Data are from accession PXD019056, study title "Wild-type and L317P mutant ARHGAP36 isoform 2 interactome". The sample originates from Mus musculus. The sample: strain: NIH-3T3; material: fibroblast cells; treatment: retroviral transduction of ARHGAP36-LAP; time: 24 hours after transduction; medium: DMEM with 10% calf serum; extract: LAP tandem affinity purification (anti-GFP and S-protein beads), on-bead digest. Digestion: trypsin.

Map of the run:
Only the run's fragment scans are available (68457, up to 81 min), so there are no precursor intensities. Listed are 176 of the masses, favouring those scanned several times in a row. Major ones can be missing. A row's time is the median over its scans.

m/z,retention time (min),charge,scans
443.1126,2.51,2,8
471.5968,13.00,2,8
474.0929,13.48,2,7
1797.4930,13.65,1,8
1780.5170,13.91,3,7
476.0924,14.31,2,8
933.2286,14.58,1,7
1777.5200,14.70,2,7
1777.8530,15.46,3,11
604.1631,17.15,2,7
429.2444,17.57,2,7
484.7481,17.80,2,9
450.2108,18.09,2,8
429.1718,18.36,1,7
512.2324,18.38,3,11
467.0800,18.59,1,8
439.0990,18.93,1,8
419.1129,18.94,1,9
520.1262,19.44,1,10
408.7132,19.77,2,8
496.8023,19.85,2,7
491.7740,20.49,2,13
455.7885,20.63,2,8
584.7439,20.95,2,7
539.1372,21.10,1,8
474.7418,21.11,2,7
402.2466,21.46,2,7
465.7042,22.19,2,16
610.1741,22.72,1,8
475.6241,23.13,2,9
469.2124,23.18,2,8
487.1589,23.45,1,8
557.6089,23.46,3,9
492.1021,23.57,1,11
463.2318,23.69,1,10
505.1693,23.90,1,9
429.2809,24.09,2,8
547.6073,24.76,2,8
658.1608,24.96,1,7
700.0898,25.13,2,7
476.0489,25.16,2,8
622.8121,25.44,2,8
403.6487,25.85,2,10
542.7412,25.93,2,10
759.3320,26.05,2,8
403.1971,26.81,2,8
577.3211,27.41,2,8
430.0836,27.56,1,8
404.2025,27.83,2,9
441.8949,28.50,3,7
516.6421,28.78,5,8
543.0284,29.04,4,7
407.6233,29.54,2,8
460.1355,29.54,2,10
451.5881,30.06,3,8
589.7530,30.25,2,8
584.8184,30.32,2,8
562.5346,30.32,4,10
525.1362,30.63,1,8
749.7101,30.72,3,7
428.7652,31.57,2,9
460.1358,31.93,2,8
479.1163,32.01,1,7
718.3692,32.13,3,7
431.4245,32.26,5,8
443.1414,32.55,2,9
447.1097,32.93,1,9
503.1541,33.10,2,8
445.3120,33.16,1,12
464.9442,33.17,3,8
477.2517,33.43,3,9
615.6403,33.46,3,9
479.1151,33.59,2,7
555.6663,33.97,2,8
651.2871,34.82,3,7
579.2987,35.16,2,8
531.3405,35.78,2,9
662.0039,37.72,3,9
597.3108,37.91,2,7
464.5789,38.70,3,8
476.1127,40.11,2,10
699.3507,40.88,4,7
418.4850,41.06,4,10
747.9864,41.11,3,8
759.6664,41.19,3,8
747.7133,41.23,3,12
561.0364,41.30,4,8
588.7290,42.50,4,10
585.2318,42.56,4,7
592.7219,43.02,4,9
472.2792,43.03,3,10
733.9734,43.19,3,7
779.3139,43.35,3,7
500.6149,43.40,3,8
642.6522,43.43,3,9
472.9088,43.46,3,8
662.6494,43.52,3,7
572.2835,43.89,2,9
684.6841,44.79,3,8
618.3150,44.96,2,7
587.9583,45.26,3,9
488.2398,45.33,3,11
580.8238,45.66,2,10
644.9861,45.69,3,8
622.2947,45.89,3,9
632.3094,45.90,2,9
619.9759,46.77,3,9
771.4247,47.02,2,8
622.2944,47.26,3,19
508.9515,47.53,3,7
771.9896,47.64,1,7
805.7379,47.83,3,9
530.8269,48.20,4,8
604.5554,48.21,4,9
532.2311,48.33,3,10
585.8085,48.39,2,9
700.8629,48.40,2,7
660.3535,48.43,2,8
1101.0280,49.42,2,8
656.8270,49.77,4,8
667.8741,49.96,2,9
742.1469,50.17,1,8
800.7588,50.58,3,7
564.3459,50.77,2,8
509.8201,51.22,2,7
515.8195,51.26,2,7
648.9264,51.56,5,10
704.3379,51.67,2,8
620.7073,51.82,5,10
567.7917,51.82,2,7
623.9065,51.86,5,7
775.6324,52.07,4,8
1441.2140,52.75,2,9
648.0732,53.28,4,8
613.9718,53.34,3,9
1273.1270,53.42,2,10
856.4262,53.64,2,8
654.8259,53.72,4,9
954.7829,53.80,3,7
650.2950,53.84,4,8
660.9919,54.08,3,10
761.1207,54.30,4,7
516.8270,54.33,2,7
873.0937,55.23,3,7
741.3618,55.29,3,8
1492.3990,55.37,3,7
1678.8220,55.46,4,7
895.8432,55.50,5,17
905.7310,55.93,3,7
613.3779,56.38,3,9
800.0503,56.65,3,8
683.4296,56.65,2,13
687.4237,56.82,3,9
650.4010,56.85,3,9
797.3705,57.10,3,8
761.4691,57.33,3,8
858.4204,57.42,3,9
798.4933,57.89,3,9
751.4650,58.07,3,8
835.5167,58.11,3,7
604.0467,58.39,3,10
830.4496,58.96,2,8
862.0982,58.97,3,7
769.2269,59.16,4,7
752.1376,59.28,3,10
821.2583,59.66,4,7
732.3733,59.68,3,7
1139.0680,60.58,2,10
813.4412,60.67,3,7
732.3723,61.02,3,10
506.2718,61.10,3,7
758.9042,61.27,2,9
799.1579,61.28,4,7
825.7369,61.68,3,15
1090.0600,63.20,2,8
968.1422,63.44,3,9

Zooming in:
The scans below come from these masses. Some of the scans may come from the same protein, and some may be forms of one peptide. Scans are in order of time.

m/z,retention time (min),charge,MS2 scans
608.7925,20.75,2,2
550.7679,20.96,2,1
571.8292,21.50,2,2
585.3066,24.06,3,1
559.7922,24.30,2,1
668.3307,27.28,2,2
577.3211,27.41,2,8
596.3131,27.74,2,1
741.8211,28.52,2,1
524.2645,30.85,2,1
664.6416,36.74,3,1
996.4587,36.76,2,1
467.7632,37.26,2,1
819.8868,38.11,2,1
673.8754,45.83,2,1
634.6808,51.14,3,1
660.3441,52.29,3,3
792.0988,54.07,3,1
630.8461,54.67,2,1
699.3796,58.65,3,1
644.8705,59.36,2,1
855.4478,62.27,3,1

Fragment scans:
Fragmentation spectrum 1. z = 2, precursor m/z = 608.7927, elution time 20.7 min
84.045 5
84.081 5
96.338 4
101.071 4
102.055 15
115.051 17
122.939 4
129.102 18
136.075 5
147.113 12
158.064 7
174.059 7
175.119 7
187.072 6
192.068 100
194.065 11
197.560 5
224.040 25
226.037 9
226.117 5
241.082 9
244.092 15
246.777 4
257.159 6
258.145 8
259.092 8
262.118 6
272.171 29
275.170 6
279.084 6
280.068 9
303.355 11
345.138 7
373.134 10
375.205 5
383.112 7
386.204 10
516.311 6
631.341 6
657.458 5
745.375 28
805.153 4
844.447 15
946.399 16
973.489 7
Candidate sequences:
  GGEEVNDLQQK (confidence 0.99)
From: Protein Wiz (Wiz, O88286)
Peak assignments:
immonium E-H2O 84.045
immonium K-NH3 84.081
immonium Q 101.071
immonium E 102.055
b2 115.051
y1-H2O 129.102
y1 147.113
b3 244.092
y2-H2O 257.159
y2-NH3 258.145
y2 275.170
a4 345.138
b4 373.134
y3-NH3 386.204
y4 516.311
y5 631.341
y6 745.375
y7 844.447
y8 973.489

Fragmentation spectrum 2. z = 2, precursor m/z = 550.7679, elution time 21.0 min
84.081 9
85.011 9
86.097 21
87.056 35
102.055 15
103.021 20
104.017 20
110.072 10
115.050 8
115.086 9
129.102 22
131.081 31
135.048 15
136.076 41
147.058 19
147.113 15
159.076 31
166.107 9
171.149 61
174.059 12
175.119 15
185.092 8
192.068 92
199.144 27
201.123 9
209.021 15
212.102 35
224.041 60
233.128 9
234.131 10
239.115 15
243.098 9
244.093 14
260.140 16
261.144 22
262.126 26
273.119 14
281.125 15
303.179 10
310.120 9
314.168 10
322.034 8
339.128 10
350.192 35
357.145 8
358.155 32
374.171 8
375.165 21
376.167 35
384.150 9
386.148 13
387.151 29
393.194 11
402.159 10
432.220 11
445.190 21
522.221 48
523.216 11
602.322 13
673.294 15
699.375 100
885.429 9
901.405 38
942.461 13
Candidate sequences:
  SAGGEPGLEAGR (confidence 0.99)
From: Protein Wiz (Wiz, O88286)
Peak assignments:
immonium L/I 86.097
immonium E 102.055
a2 131.081
b2 159.076
y1 175.119
internal-GGE 244.093
b4 273.119
y3 303.179
internal-LEA 314.168
y7(2+) 350.192
b5-H2O 384.150
b5 402.159
y4 432.220
y6 602.322
y7 699.375
y9 885.429
y10 942.461

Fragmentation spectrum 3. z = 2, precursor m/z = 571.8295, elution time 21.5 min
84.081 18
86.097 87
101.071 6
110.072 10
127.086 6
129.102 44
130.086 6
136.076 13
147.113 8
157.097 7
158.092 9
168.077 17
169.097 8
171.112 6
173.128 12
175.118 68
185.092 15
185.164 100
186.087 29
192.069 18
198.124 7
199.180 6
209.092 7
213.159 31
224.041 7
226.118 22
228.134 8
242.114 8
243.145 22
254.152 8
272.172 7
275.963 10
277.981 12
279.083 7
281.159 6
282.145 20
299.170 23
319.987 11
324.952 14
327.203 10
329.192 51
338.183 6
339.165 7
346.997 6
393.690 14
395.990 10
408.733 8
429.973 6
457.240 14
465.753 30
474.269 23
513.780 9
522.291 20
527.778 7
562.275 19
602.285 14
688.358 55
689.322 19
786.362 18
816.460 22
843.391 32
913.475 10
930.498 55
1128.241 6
Candidate sequences:
  VINKDVGIER (confidence 0.99)
From: Protein PRRC2C (Prrc2c, Q3TLH4)
Peak assignments:
immonium K-NH3 84.081
immonium L/I 86.097
internal-VG-CO 129.102
internal-VG 157.097
y1-NH3 158.092
internal-GI 171.112
y1 175.118
a2 185.164
b2 213.159
internal-IN 228.134
internal-NK 243.145
b3 327.203
y7(2+) 408.733
y4-NH3 457.240
y8(2+) 465.753
y4 474.269
y9-NH3(2+) 513.780
y9(2+) 522.291
y6 688.358
y7 816.460
y8-NH3 913.475
y8 930.498
Likely also present: QGLGPSGTDGPR (2+), giving b2 186.087, y2 272.172, b3 299.170, y3 329.192, y6 602.285, y7 689.322, y9 843.391

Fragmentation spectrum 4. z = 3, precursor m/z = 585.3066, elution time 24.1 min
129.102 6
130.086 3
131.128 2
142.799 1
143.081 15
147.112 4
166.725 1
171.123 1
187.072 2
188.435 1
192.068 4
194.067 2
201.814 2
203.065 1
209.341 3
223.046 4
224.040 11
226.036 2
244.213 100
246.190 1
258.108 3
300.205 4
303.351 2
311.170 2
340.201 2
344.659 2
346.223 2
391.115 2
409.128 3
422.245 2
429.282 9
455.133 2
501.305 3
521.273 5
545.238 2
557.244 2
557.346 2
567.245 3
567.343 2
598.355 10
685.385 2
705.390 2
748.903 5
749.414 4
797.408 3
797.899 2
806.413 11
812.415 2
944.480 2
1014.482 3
Candidate sequences:
  AADSGERPLATSPPGTVK (confidence 0.90)
From: Protein Wiz (Wiz, O88286)
Peak assignments:
y1-H2O 129.102
y1-NH3 130.086
b2 143.081
y1 147.112
b3 258.108
y5 501.305
y6 598.355
y7 685.385
y14(2+) 705.390
y15(2+) 748.903
y16-H2O(2+) 797.408
y16-NH3(2+) 797.899
y16(2+) 806.413

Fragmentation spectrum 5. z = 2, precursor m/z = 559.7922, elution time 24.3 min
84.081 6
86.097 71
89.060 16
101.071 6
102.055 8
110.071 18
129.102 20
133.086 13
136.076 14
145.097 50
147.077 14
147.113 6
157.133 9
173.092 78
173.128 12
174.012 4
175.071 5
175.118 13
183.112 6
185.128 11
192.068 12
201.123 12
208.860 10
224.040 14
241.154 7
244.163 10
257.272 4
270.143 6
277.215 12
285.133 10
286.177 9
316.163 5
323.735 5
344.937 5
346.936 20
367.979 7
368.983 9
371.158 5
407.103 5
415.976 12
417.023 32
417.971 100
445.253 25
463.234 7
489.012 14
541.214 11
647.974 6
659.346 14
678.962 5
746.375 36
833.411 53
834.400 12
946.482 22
Candidate sequences:
  TALSSVDAAQR (confidence 0.99)
From: DNA-directed RNA polymerase I subunit RPA1 (Polr1a, O35134)
Peak assignments:
immonium L/I 86.097
immonium Q 101.071
a2 145.097
internal-SS-CO 147.077
internal-AL-CO 157.133
b2 173.092
internal-LS-CO 173.128
internal-SS 175.071
y1 175.118
internal-LS-H2O 183.112
internal-AL 185.128
internal-LS 201.123
b3 286.177
y4 445.253
y6 659.346
y7 746.375
y8 833.411
y9 946.482

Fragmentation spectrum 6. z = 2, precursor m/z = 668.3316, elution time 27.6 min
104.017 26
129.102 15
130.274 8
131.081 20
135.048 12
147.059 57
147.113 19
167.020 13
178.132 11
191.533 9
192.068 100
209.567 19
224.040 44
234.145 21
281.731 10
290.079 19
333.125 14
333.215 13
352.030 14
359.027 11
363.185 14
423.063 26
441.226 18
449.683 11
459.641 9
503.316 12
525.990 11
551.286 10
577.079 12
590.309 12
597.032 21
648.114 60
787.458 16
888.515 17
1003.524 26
Candidate sequences:
  SAC(pam)DTGNLAVVSK (confidence 0.99)
From: Transcriptional repressor NF-X1 (Nfx1, B1AY10)
Peak assignments:
y1-H2O 129.102
a2 131.081
y1 147.113
y2 234.145
b3 333.125
y3 333.215
y5 503.316
y8 787.458
y9 888.515
y10 1003.524

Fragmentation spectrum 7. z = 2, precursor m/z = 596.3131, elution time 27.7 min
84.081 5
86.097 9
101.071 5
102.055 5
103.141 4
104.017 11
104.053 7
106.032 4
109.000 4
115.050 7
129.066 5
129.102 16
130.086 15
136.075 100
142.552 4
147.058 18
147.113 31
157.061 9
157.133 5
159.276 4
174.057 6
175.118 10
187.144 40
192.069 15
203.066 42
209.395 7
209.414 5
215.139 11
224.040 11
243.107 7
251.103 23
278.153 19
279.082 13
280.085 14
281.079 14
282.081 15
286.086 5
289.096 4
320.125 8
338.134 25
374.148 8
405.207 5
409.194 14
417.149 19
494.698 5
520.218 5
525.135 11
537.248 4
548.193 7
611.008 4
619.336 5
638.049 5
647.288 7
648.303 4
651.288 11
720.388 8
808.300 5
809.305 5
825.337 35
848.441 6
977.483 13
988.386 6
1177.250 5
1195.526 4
Candidate sequences:
  TLEQTTLTER (confidence 0.90)
From: Zinc finger protein basonuclin-1 (Bnc1, O35914)
Peak assignments:
immonium L/I 86.097
immonium Q 101.071
immonium E 102.055
y1 175.118
a2 187.144
b2 215.139
y3 405.207
y5 619.336
y6 720.388
y7 848.441
y8 977.483

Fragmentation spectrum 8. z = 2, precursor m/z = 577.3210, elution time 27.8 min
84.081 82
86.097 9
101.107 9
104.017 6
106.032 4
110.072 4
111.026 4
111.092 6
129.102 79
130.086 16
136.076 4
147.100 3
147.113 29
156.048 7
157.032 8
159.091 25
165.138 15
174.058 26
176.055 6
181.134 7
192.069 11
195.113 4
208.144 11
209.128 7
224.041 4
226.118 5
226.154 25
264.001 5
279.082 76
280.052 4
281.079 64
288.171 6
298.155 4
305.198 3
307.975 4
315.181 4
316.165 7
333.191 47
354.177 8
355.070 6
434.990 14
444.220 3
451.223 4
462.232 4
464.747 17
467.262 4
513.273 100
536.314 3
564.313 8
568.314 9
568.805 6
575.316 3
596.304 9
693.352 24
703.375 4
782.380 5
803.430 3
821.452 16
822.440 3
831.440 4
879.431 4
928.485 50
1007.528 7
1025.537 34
Candidate sequences:
  KPPQQLEWK (confidence 0.99)
From: Advanced glycosylation end product-specific receptor (Ager, Q62151)
Peak assignments:
immonium K-NH3 84.081
immonium L/I 86.097
a1 101.107
y1-H2O 129.102
y1-NH3 130.086
y1 147.113
immonium W 159.091
internal-PP 195.113
b2-H2O 208.144
b2-NH3 209.128
internal-PQ 226.118
b2 226.154
b3-H2O 305.198
y2-H2O 315.181
y2-NH3 316.165
y2 333.191
internal-PQQ 354.177
y3-H2O 444.220
y3 462.232
y7(2+) 464.747
internal-PQQL 467.262
y8(2+) 513.273
internal-PPQQL 564.313
p-H2O(2+) 568.314
p-NH3(2+) 568.805
y4 575.316
internal-PQQLE 596.304
internal-PPQQLE 693.352
y5 703.375
internal-PQQLEW 782.380
b7 821.452
y6 831.440
y7 928.485
b8 1007.528
y8 1025.537

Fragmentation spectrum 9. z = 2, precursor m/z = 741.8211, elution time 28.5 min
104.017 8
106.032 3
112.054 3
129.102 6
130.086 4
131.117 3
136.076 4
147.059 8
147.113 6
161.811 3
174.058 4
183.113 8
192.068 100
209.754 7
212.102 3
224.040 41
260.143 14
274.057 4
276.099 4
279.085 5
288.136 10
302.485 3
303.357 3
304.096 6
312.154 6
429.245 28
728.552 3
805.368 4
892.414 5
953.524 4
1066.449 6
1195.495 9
Candidate sequences:
  LC(pam)EC(pam)SFNDPNAK (confidence 0.99)
From: Zinc finger RNA-binding protein (Zfr, O88532)
Peak assignments:
y1-H2O 129.102
y1-NH3 130.086
y1 147.113
a2 260.143
b2 288.136
y4 429.245
y7 805.368
y8 892.414
y9 1066.449
y10 1195.495

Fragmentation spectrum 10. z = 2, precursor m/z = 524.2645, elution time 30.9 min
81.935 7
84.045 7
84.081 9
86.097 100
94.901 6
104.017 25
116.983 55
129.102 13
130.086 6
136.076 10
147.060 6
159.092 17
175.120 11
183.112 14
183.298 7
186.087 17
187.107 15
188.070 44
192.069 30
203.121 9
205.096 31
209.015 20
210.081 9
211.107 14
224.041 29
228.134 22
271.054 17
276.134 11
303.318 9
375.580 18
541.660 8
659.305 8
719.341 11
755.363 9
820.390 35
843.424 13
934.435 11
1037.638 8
Candidate sequences:
  LNTGRTEAW (confidence 0.99)
From: Advanced glycosylation end product-specific receptor (Ager, Q62151)
Peak assignments:
immonium E-H2O 84.045
immonium L/I 86.097
immonium W 159.092
y1 205.096
b2-NH3 211.107
b2 228.134
y2 276.134
y6 719.341
b7-NH3 755.363
y7 820.390
b8 843.424
y8 934.435

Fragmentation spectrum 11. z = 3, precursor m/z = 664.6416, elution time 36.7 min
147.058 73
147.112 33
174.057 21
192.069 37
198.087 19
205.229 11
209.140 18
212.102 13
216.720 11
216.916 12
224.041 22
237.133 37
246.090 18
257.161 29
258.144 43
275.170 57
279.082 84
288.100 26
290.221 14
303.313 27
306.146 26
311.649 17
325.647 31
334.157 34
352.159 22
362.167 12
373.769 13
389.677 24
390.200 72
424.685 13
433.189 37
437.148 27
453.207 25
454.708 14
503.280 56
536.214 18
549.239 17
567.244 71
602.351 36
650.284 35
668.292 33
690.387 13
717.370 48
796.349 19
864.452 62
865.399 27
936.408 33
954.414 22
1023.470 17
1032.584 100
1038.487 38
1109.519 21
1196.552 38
Candidate sequences:
  HVDTNTQSAC(pam)FDVIDQK (confidence 0.99)
From: Protein PRRC2C (Prrc2c, Q3TLH4)
Peak assignments:
y1 147.112
a2 209.140
b2 237.133
internal-AC(pam) 246.090
y2-H2O 257.161
y2-NH3 258.144
y2 275.170
b6-H2O(2+) 325.647
b3-H2O 334.157
b3 352.159
internal-FDV 362.167
b7-H2O(2+) 389.677
y3 390.200
b8-H2O(2+) 433.189
internal-C(pam)FD 437.148
b4 453.207
y4 503.280
internal-C(pam)FDV 536.214
b5-H2O 549.239
b5 567.244
y5 602.351
b6-H2O 650.284
b6 668.292
y6 717.370
b7 796.349
y7 864.452
b9-H2O 936.408
b9 954.414
y8 1038.487
y9 1109.519
y10 1196.552

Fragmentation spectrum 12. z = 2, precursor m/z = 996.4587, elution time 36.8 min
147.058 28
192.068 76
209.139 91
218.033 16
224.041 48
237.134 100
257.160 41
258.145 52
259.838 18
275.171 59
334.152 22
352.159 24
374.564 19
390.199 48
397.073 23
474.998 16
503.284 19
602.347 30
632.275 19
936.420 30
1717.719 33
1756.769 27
The same neutral mass as scan 11, at another charge and at about the same time. Recurring here: that scan's b2, b3, y2, y3, y4 and y5.
Candidate sequences:
  HVDTNTQSAC(pam)FDVIDQK (confidence 0.90)
From: Protein PRRC2C (Prrc2c, Q3TLH4)
Peak assignments:
a2 209.139
b2 237.134
y2-H2O 257.160
y2-NH3 258.145
y2 275.171
b3-H2O 334.152
b3 352.159
y3 390.199
y4 503.284
y5 602.347
b9-H2O 936.420
b15 1717.719

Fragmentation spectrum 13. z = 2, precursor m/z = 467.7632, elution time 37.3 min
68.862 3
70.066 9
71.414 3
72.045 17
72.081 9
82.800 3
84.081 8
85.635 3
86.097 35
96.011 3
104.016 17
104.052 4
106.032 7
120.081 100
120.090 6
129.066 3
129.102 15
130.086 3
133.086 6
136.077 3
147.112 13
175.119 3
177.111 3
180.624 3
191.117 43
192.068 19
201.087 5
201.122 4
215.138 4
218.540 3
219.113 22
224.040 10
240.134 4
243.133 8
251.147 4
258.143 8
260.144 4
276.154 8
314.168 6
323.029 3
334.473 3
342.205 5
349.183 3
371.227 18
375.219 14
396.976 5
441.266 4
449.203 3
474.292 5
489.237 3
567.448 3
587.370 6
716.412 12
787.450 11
Candidate sequences:
  FAELVVEK (confidence 0.99)
From: Protocadherin-19 (Pcdh19, Q80TF3)
Peak assignments:
immonium V 72.081
immonium K-NH3 84.081
immonium L/I 86.097
immonium F 120.081
y1-H2O 129.102
y1-NH3 130.086
y1 147.112
a2 191.117
internal-AE 201.087
internal-EL-CO 215.138
b2 219.113
internal-EL 243.133
y2-H2O 258.143
y2 276.154
internal-AEL 314.168
y3 375.219
internal-ELVV 441.266
y4 474.292
y5 587.370
y6 716.412
y7 787.450

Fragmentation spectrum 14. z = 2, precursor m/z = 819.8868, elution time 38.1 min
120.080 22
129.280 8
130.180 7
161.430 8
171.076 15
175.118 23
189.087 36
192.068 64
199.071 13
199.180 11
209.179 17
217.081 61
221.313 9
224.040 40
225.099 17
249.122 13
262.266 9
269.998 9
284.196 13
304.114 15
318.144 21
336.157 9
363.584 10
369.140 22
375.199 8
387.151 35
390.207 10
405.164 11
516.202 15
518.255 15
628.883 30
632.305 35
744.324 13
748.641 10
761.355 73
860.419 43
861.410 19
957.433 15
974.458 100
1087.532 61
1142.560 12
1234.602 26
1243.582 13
Candidate sequences:
  SESTFLNVENQNTR (confidence 0.99)
From: Protocadherin-19 (Pcdh19, Q80TF3)
Peak assignments:
immonium F 120.080
y1 175.118
a2 189.087
b2-H2O 199.071
b2 217.081
internal-TF 249.122
b3 304.114
internal-STF-H2O 318.144
internal-STF 336.157
internal-FLN 375.199
b4-H2O 387.151
y3 390.207
b4 405.164
y5 632.305
y6-NH3 744.324
y6 761.355
y7 860.419
b8-NH3 861.410
y8-NH3 957.433
y8 974.458
y9 1087.532
y10 1234.602

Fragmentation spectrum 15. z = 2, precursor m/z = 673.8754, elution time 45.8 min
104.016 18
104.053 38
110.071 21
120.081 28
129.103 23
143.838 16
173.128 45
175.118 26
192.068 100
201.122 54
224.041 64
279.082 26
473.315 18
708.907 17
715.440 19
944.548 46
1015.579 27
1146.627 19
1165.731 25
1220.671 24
Candidate sequences:
  SLMAQTLEAVKR (confidence 0.99)
From: Small ribosomal subunit protein uS7m (Mrps7, Q80X85)
Peak assignments:
immonium M 104.053
a2 173.128
y1 175.118
b2 201.122
y4 473.315
y6 715.440
y8 944.548
y9 1015.579
y10 1146.627

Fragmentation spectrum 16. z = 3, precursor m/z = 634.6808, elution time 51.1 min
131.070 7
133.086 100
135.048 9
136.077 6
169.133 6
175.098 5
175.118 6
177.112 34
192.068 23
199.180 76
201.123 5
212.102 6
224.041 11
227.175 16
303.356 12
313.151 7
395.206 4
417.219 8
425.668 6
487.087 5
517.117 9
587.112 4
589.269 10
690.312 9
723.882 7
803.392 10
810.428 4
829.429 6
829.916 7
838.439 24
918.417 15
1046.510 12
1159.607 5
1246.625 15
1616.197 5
Candidate sequences:
  LIGTATVSLKDLTGDQNR (confidence 0.99)
From: a variant or close relative of Myoferlin (Myof, Q69ZN7)
Peak assignments:
y1 175.118
a2 199.180
internal-TV 201.123
b2 227.175
y3 417.219
y5 589.269
y6 690.312
y13(2+) 723.882
y7 803.392
y16-H2O(2+) 829.429
y16-NH3(2+) 829.916
y16(2+) 838.439
y8 918.417
y9 1046.510
y10 1159.607
y11 1246.625

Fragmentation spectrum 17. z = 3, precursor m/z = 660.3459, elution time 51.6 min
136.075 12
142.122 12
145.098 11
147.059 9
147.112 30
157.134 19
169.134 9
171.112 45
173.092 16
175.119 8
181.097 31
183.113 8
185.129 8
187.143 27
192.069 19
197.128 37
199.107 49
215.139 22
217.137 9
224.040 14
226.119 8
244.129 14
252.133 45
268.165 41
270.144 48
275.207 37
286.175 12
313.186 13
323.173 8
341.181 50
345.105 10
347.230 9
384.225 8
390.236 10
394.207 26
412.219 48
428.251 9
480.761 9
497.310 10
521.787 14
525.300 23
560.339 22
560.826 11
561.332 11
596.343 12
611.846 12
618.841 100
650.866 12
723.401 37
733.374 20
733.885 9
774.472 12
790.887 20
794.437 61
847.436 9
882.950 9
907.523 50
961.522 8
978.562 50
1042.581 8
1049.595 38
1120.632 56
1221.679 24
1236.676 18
Candidate sequences:
  ITALDGGDPPHMGTVGLSIK (confidence 0.90)
From: Protocadherin-19 (Pcdh19, Q80TF3)
Peak assignments:
y1 147.112
a2 187.143
b2-H2O 197.128
b2 215.139
b3-H2O 268.165
b3 286.175
internal-DGGD 345.105
y3 347.230
y10(2+) 521.787
y12(2+) 618.841
y15(2+) 733.374
y8 774.472
y16(2+) 790.887
y17(2+) 847.436
y18(2+) 882.950
y10 1042.581
y12 1236.676

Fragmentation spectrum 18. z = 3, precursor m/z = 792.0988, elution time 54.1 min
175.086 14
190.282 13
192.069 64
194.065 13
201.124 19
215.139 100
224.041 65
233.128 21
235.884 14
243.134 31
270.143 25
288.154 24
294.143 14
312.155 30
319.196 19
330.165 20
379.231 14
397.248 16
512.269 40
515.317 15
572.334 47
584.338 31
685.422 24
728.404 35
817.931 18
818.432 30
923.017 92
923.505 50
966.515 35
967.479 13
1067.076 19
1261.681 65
Candidate sequences:
  ELSLSPITGSKPSAASYLGPVATK (confidence 0.90)
From: Protein Wiz (Wiz, O88286)
Peak assignments:
y4-NH3(2+) 201.124
a2 215.139
b2 243.134
internal-SLS-H2O 270.143
internal-SLS 288.154
b3-H2O 312.155
y3 319.196
b3 330.165
b5-H2O 512.269
y5 515.317
y6 572.334
internal-PITGSK 584.338
y7 685.422
y17(2+) 817.931
y17(2+) 13C 818.432
y19(2+) 923.017
y20(2+) 966.515
y13 1261.681

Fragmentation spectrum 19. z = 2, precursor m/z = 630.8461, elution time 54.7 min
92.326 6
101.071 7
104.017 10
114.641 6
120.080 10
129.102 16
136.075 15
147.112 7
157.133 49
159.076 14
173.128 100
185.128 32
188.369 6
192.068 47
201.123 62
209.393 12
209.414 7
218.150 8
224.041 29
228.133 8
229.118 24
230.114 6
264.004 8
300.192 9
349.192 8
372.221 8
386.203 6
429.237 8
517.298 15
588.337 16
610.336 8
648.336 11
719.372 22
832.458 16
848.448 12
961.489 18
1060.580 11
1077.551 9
Candidate sequences:
  SIVELMAIQEK (confidence 0.99)
From: Zinc finger protein basonuclin-1 (Bnc1, O35914) (or a close relative)
Peak assignments:
immonium Q 101.071
y1-H2O 129.102
y1 147.112
internal-AI-CO 157.133
a2 173.128
internal-AI 185.128
b2 201.123
internal-VE 229.118
b3 300.192
y3-H2O 386.203
b4 429.237
y4 517.298
y5 588.337
y6 719.372
y7 832.458
y8 961.489
y9 1060.580

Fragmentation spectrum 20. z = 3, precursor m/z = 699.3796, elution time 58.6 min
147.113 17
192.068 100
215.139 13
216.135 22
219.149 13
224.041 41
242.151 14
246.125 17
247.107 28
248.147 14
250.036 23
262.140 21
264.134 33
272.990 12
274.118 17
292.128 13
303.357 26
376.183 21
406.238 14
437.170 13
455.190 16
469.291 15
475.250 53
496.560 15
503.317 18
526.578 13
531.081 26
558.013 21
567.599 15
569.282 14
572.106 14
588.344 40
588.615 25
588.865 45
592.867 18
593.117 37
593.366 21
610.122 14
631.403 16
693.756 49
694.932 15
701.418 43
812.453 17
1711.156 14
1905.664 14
Candidate sequences:
  QYYLSKIEELQLIVNDK (confidence 0.99)
From: 26S proteasome regulatory subunit 8 (Psmc5, P62196)
Peak assignments:
y1 147.113
y2 262.140
a2 264.134
b2-H2O 274.118
b2 292.128
y3 376.183
y7-H2O(2+) 406.238
b3 455.190
y4 475.250
b9-NH3(2+) 569.282
y6 701.418
y7-NH3 812.453

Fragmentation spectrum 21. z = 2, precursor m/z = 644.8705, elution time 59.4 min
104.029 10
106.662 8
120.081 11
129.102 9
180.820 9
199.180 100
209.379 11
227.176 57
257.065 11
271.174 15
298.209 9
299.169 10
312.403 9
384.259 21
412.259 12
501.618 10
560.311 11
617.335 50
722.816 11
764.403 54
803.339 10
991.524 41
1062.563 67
Candidate sequences:
  LLAGGLFGALSNR (confidence 0.99)
From: Zinc finger protein basonuclin-1 (Bnc1, O35914)
Peak assignments:
immonium F 120.081
a2 199.180
b2 227.176
b3 298.209
internal-LAGG 299.169
a5 384.259
b5 412.259
y5 560.311
y6 617.335
y7 764.403
y10 991.524
y11 1062.563

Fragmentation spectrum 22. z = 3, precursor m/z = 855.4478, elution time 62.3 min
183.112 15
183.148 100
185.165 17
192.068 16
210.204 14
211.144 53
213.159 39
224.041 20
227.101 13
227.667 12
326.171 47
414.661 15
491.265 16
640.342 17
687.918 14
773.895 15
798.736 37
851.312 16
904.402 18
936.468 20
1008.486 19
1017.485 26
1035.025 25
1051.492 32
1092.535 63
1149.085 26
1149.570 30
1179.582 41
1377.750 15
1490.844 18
Candidate sequences:
  GIPLDSSSSMVIVVKDFETIGQNK (confidence 0.90)
From: a variant or close relative of Myoferlin (Myof, Q69ZN7)
Peak assignments:
y22(3+) 798.736
y8 936.468
y19(2+) 1035.025
y9 1051.492
y20(2+) 1092.535
y21(2+) 1149.085
y10 1179.582
y12 1377.750
y13 1490.844

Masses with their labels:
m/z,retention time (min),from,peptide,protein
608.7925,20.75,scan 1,GGEEVNDLQQK,Wiz
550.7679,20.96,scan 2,SAGGEPGLEAGR,Wiz
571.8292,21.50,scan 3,VINKDVGIER,Prrc2c
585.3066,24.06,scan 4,AADSGERPLATSPPGTVK,Wiz
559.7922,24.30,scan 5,TALSSVDAAQR,Polr1a
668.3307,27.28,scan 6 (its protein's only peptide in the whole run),SAC(pam)DTGNLAVVSK,Nfx1 (rests on one peptide)
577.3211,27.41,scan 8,KPPQQLEWK,Ager
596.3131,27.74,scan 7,TLEQTTLTER,Bnc1
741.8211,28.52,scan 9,LC(pam)EC(pam)SFNDPNAK,Zfr
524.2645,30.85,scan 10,LNTGRTEAW,Ager
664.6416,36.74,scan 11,HVDTNTQSAC(pam)FDVIDQK,Prrc2c
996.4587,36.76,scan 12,HVDTNTQSAC(pam)FDVIDQK,Prrc2c
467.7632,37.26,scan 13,FAELVVEK,Pcdh19
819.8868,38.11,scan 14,SESTFLNVENQNTR,Pcdh19
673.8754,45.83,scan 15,SLMAQTLEAVKR,Mrps7
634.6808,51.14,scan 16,LIGTATVSLKDLTGDQNR,a variant or close relative of Myof
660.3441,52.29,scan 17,ITALDGGDPPHMGTVGLSIK,Pcdh19
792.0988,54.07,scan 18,ELSLSPITGSKPSAASYLGPVATK,Wiz
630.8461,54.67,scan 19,SIVELMAIQEK,Bnc1 (or a close relative)
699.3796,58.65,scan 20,QYYLSKIEELQLIVNDK,Psmc5
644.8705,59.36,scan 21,LLAGGLFGALSNR,Bnc1
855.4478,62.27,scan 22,GIPLDSSSSMVIVVKDFETIGQNK,a variant or close relative of Myof

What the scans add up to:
- Scans 1, 2, 4 and 18: 4 peptides of Protein Wiz (Wiz, O88286). These scans cover residues 1366-1389, 1527-1556 and 1583-1593 of its 1684 residues.
- Scans 3, 11 and 12: 2 peptides of Protein PRRC2C (Prrc2c, Q3TLH4). These scans cover residues 861-877 and 1114-1123 of its 2846 residues.
- Scans 7, 19 and 21: 3 peptides of Zinc finger protein basonuclin-1 (Bnc1, O35914). These scans cover residues 148-158, 591-600 and 645-657 of its 961 residues. 1 of the peptides could also come from a close relative.
- Scans 8 and 10: 2 peptides of Advanced glycosylation end product-specific receptor (Ager, Q62151). These scans cover residues 44-61 of its 402 residues.
- Scans 13, 14 and 17: 3 peptides of Protocadherin-19 (Pcdh19, Q80TF3). These scans cover residues 187-194, 208-227 and 828-841 of its 1145 residues.
- Scans 16 and 22: 2 peptides of Myoferlin (Myof, Q69ZN7) or of its close relatives.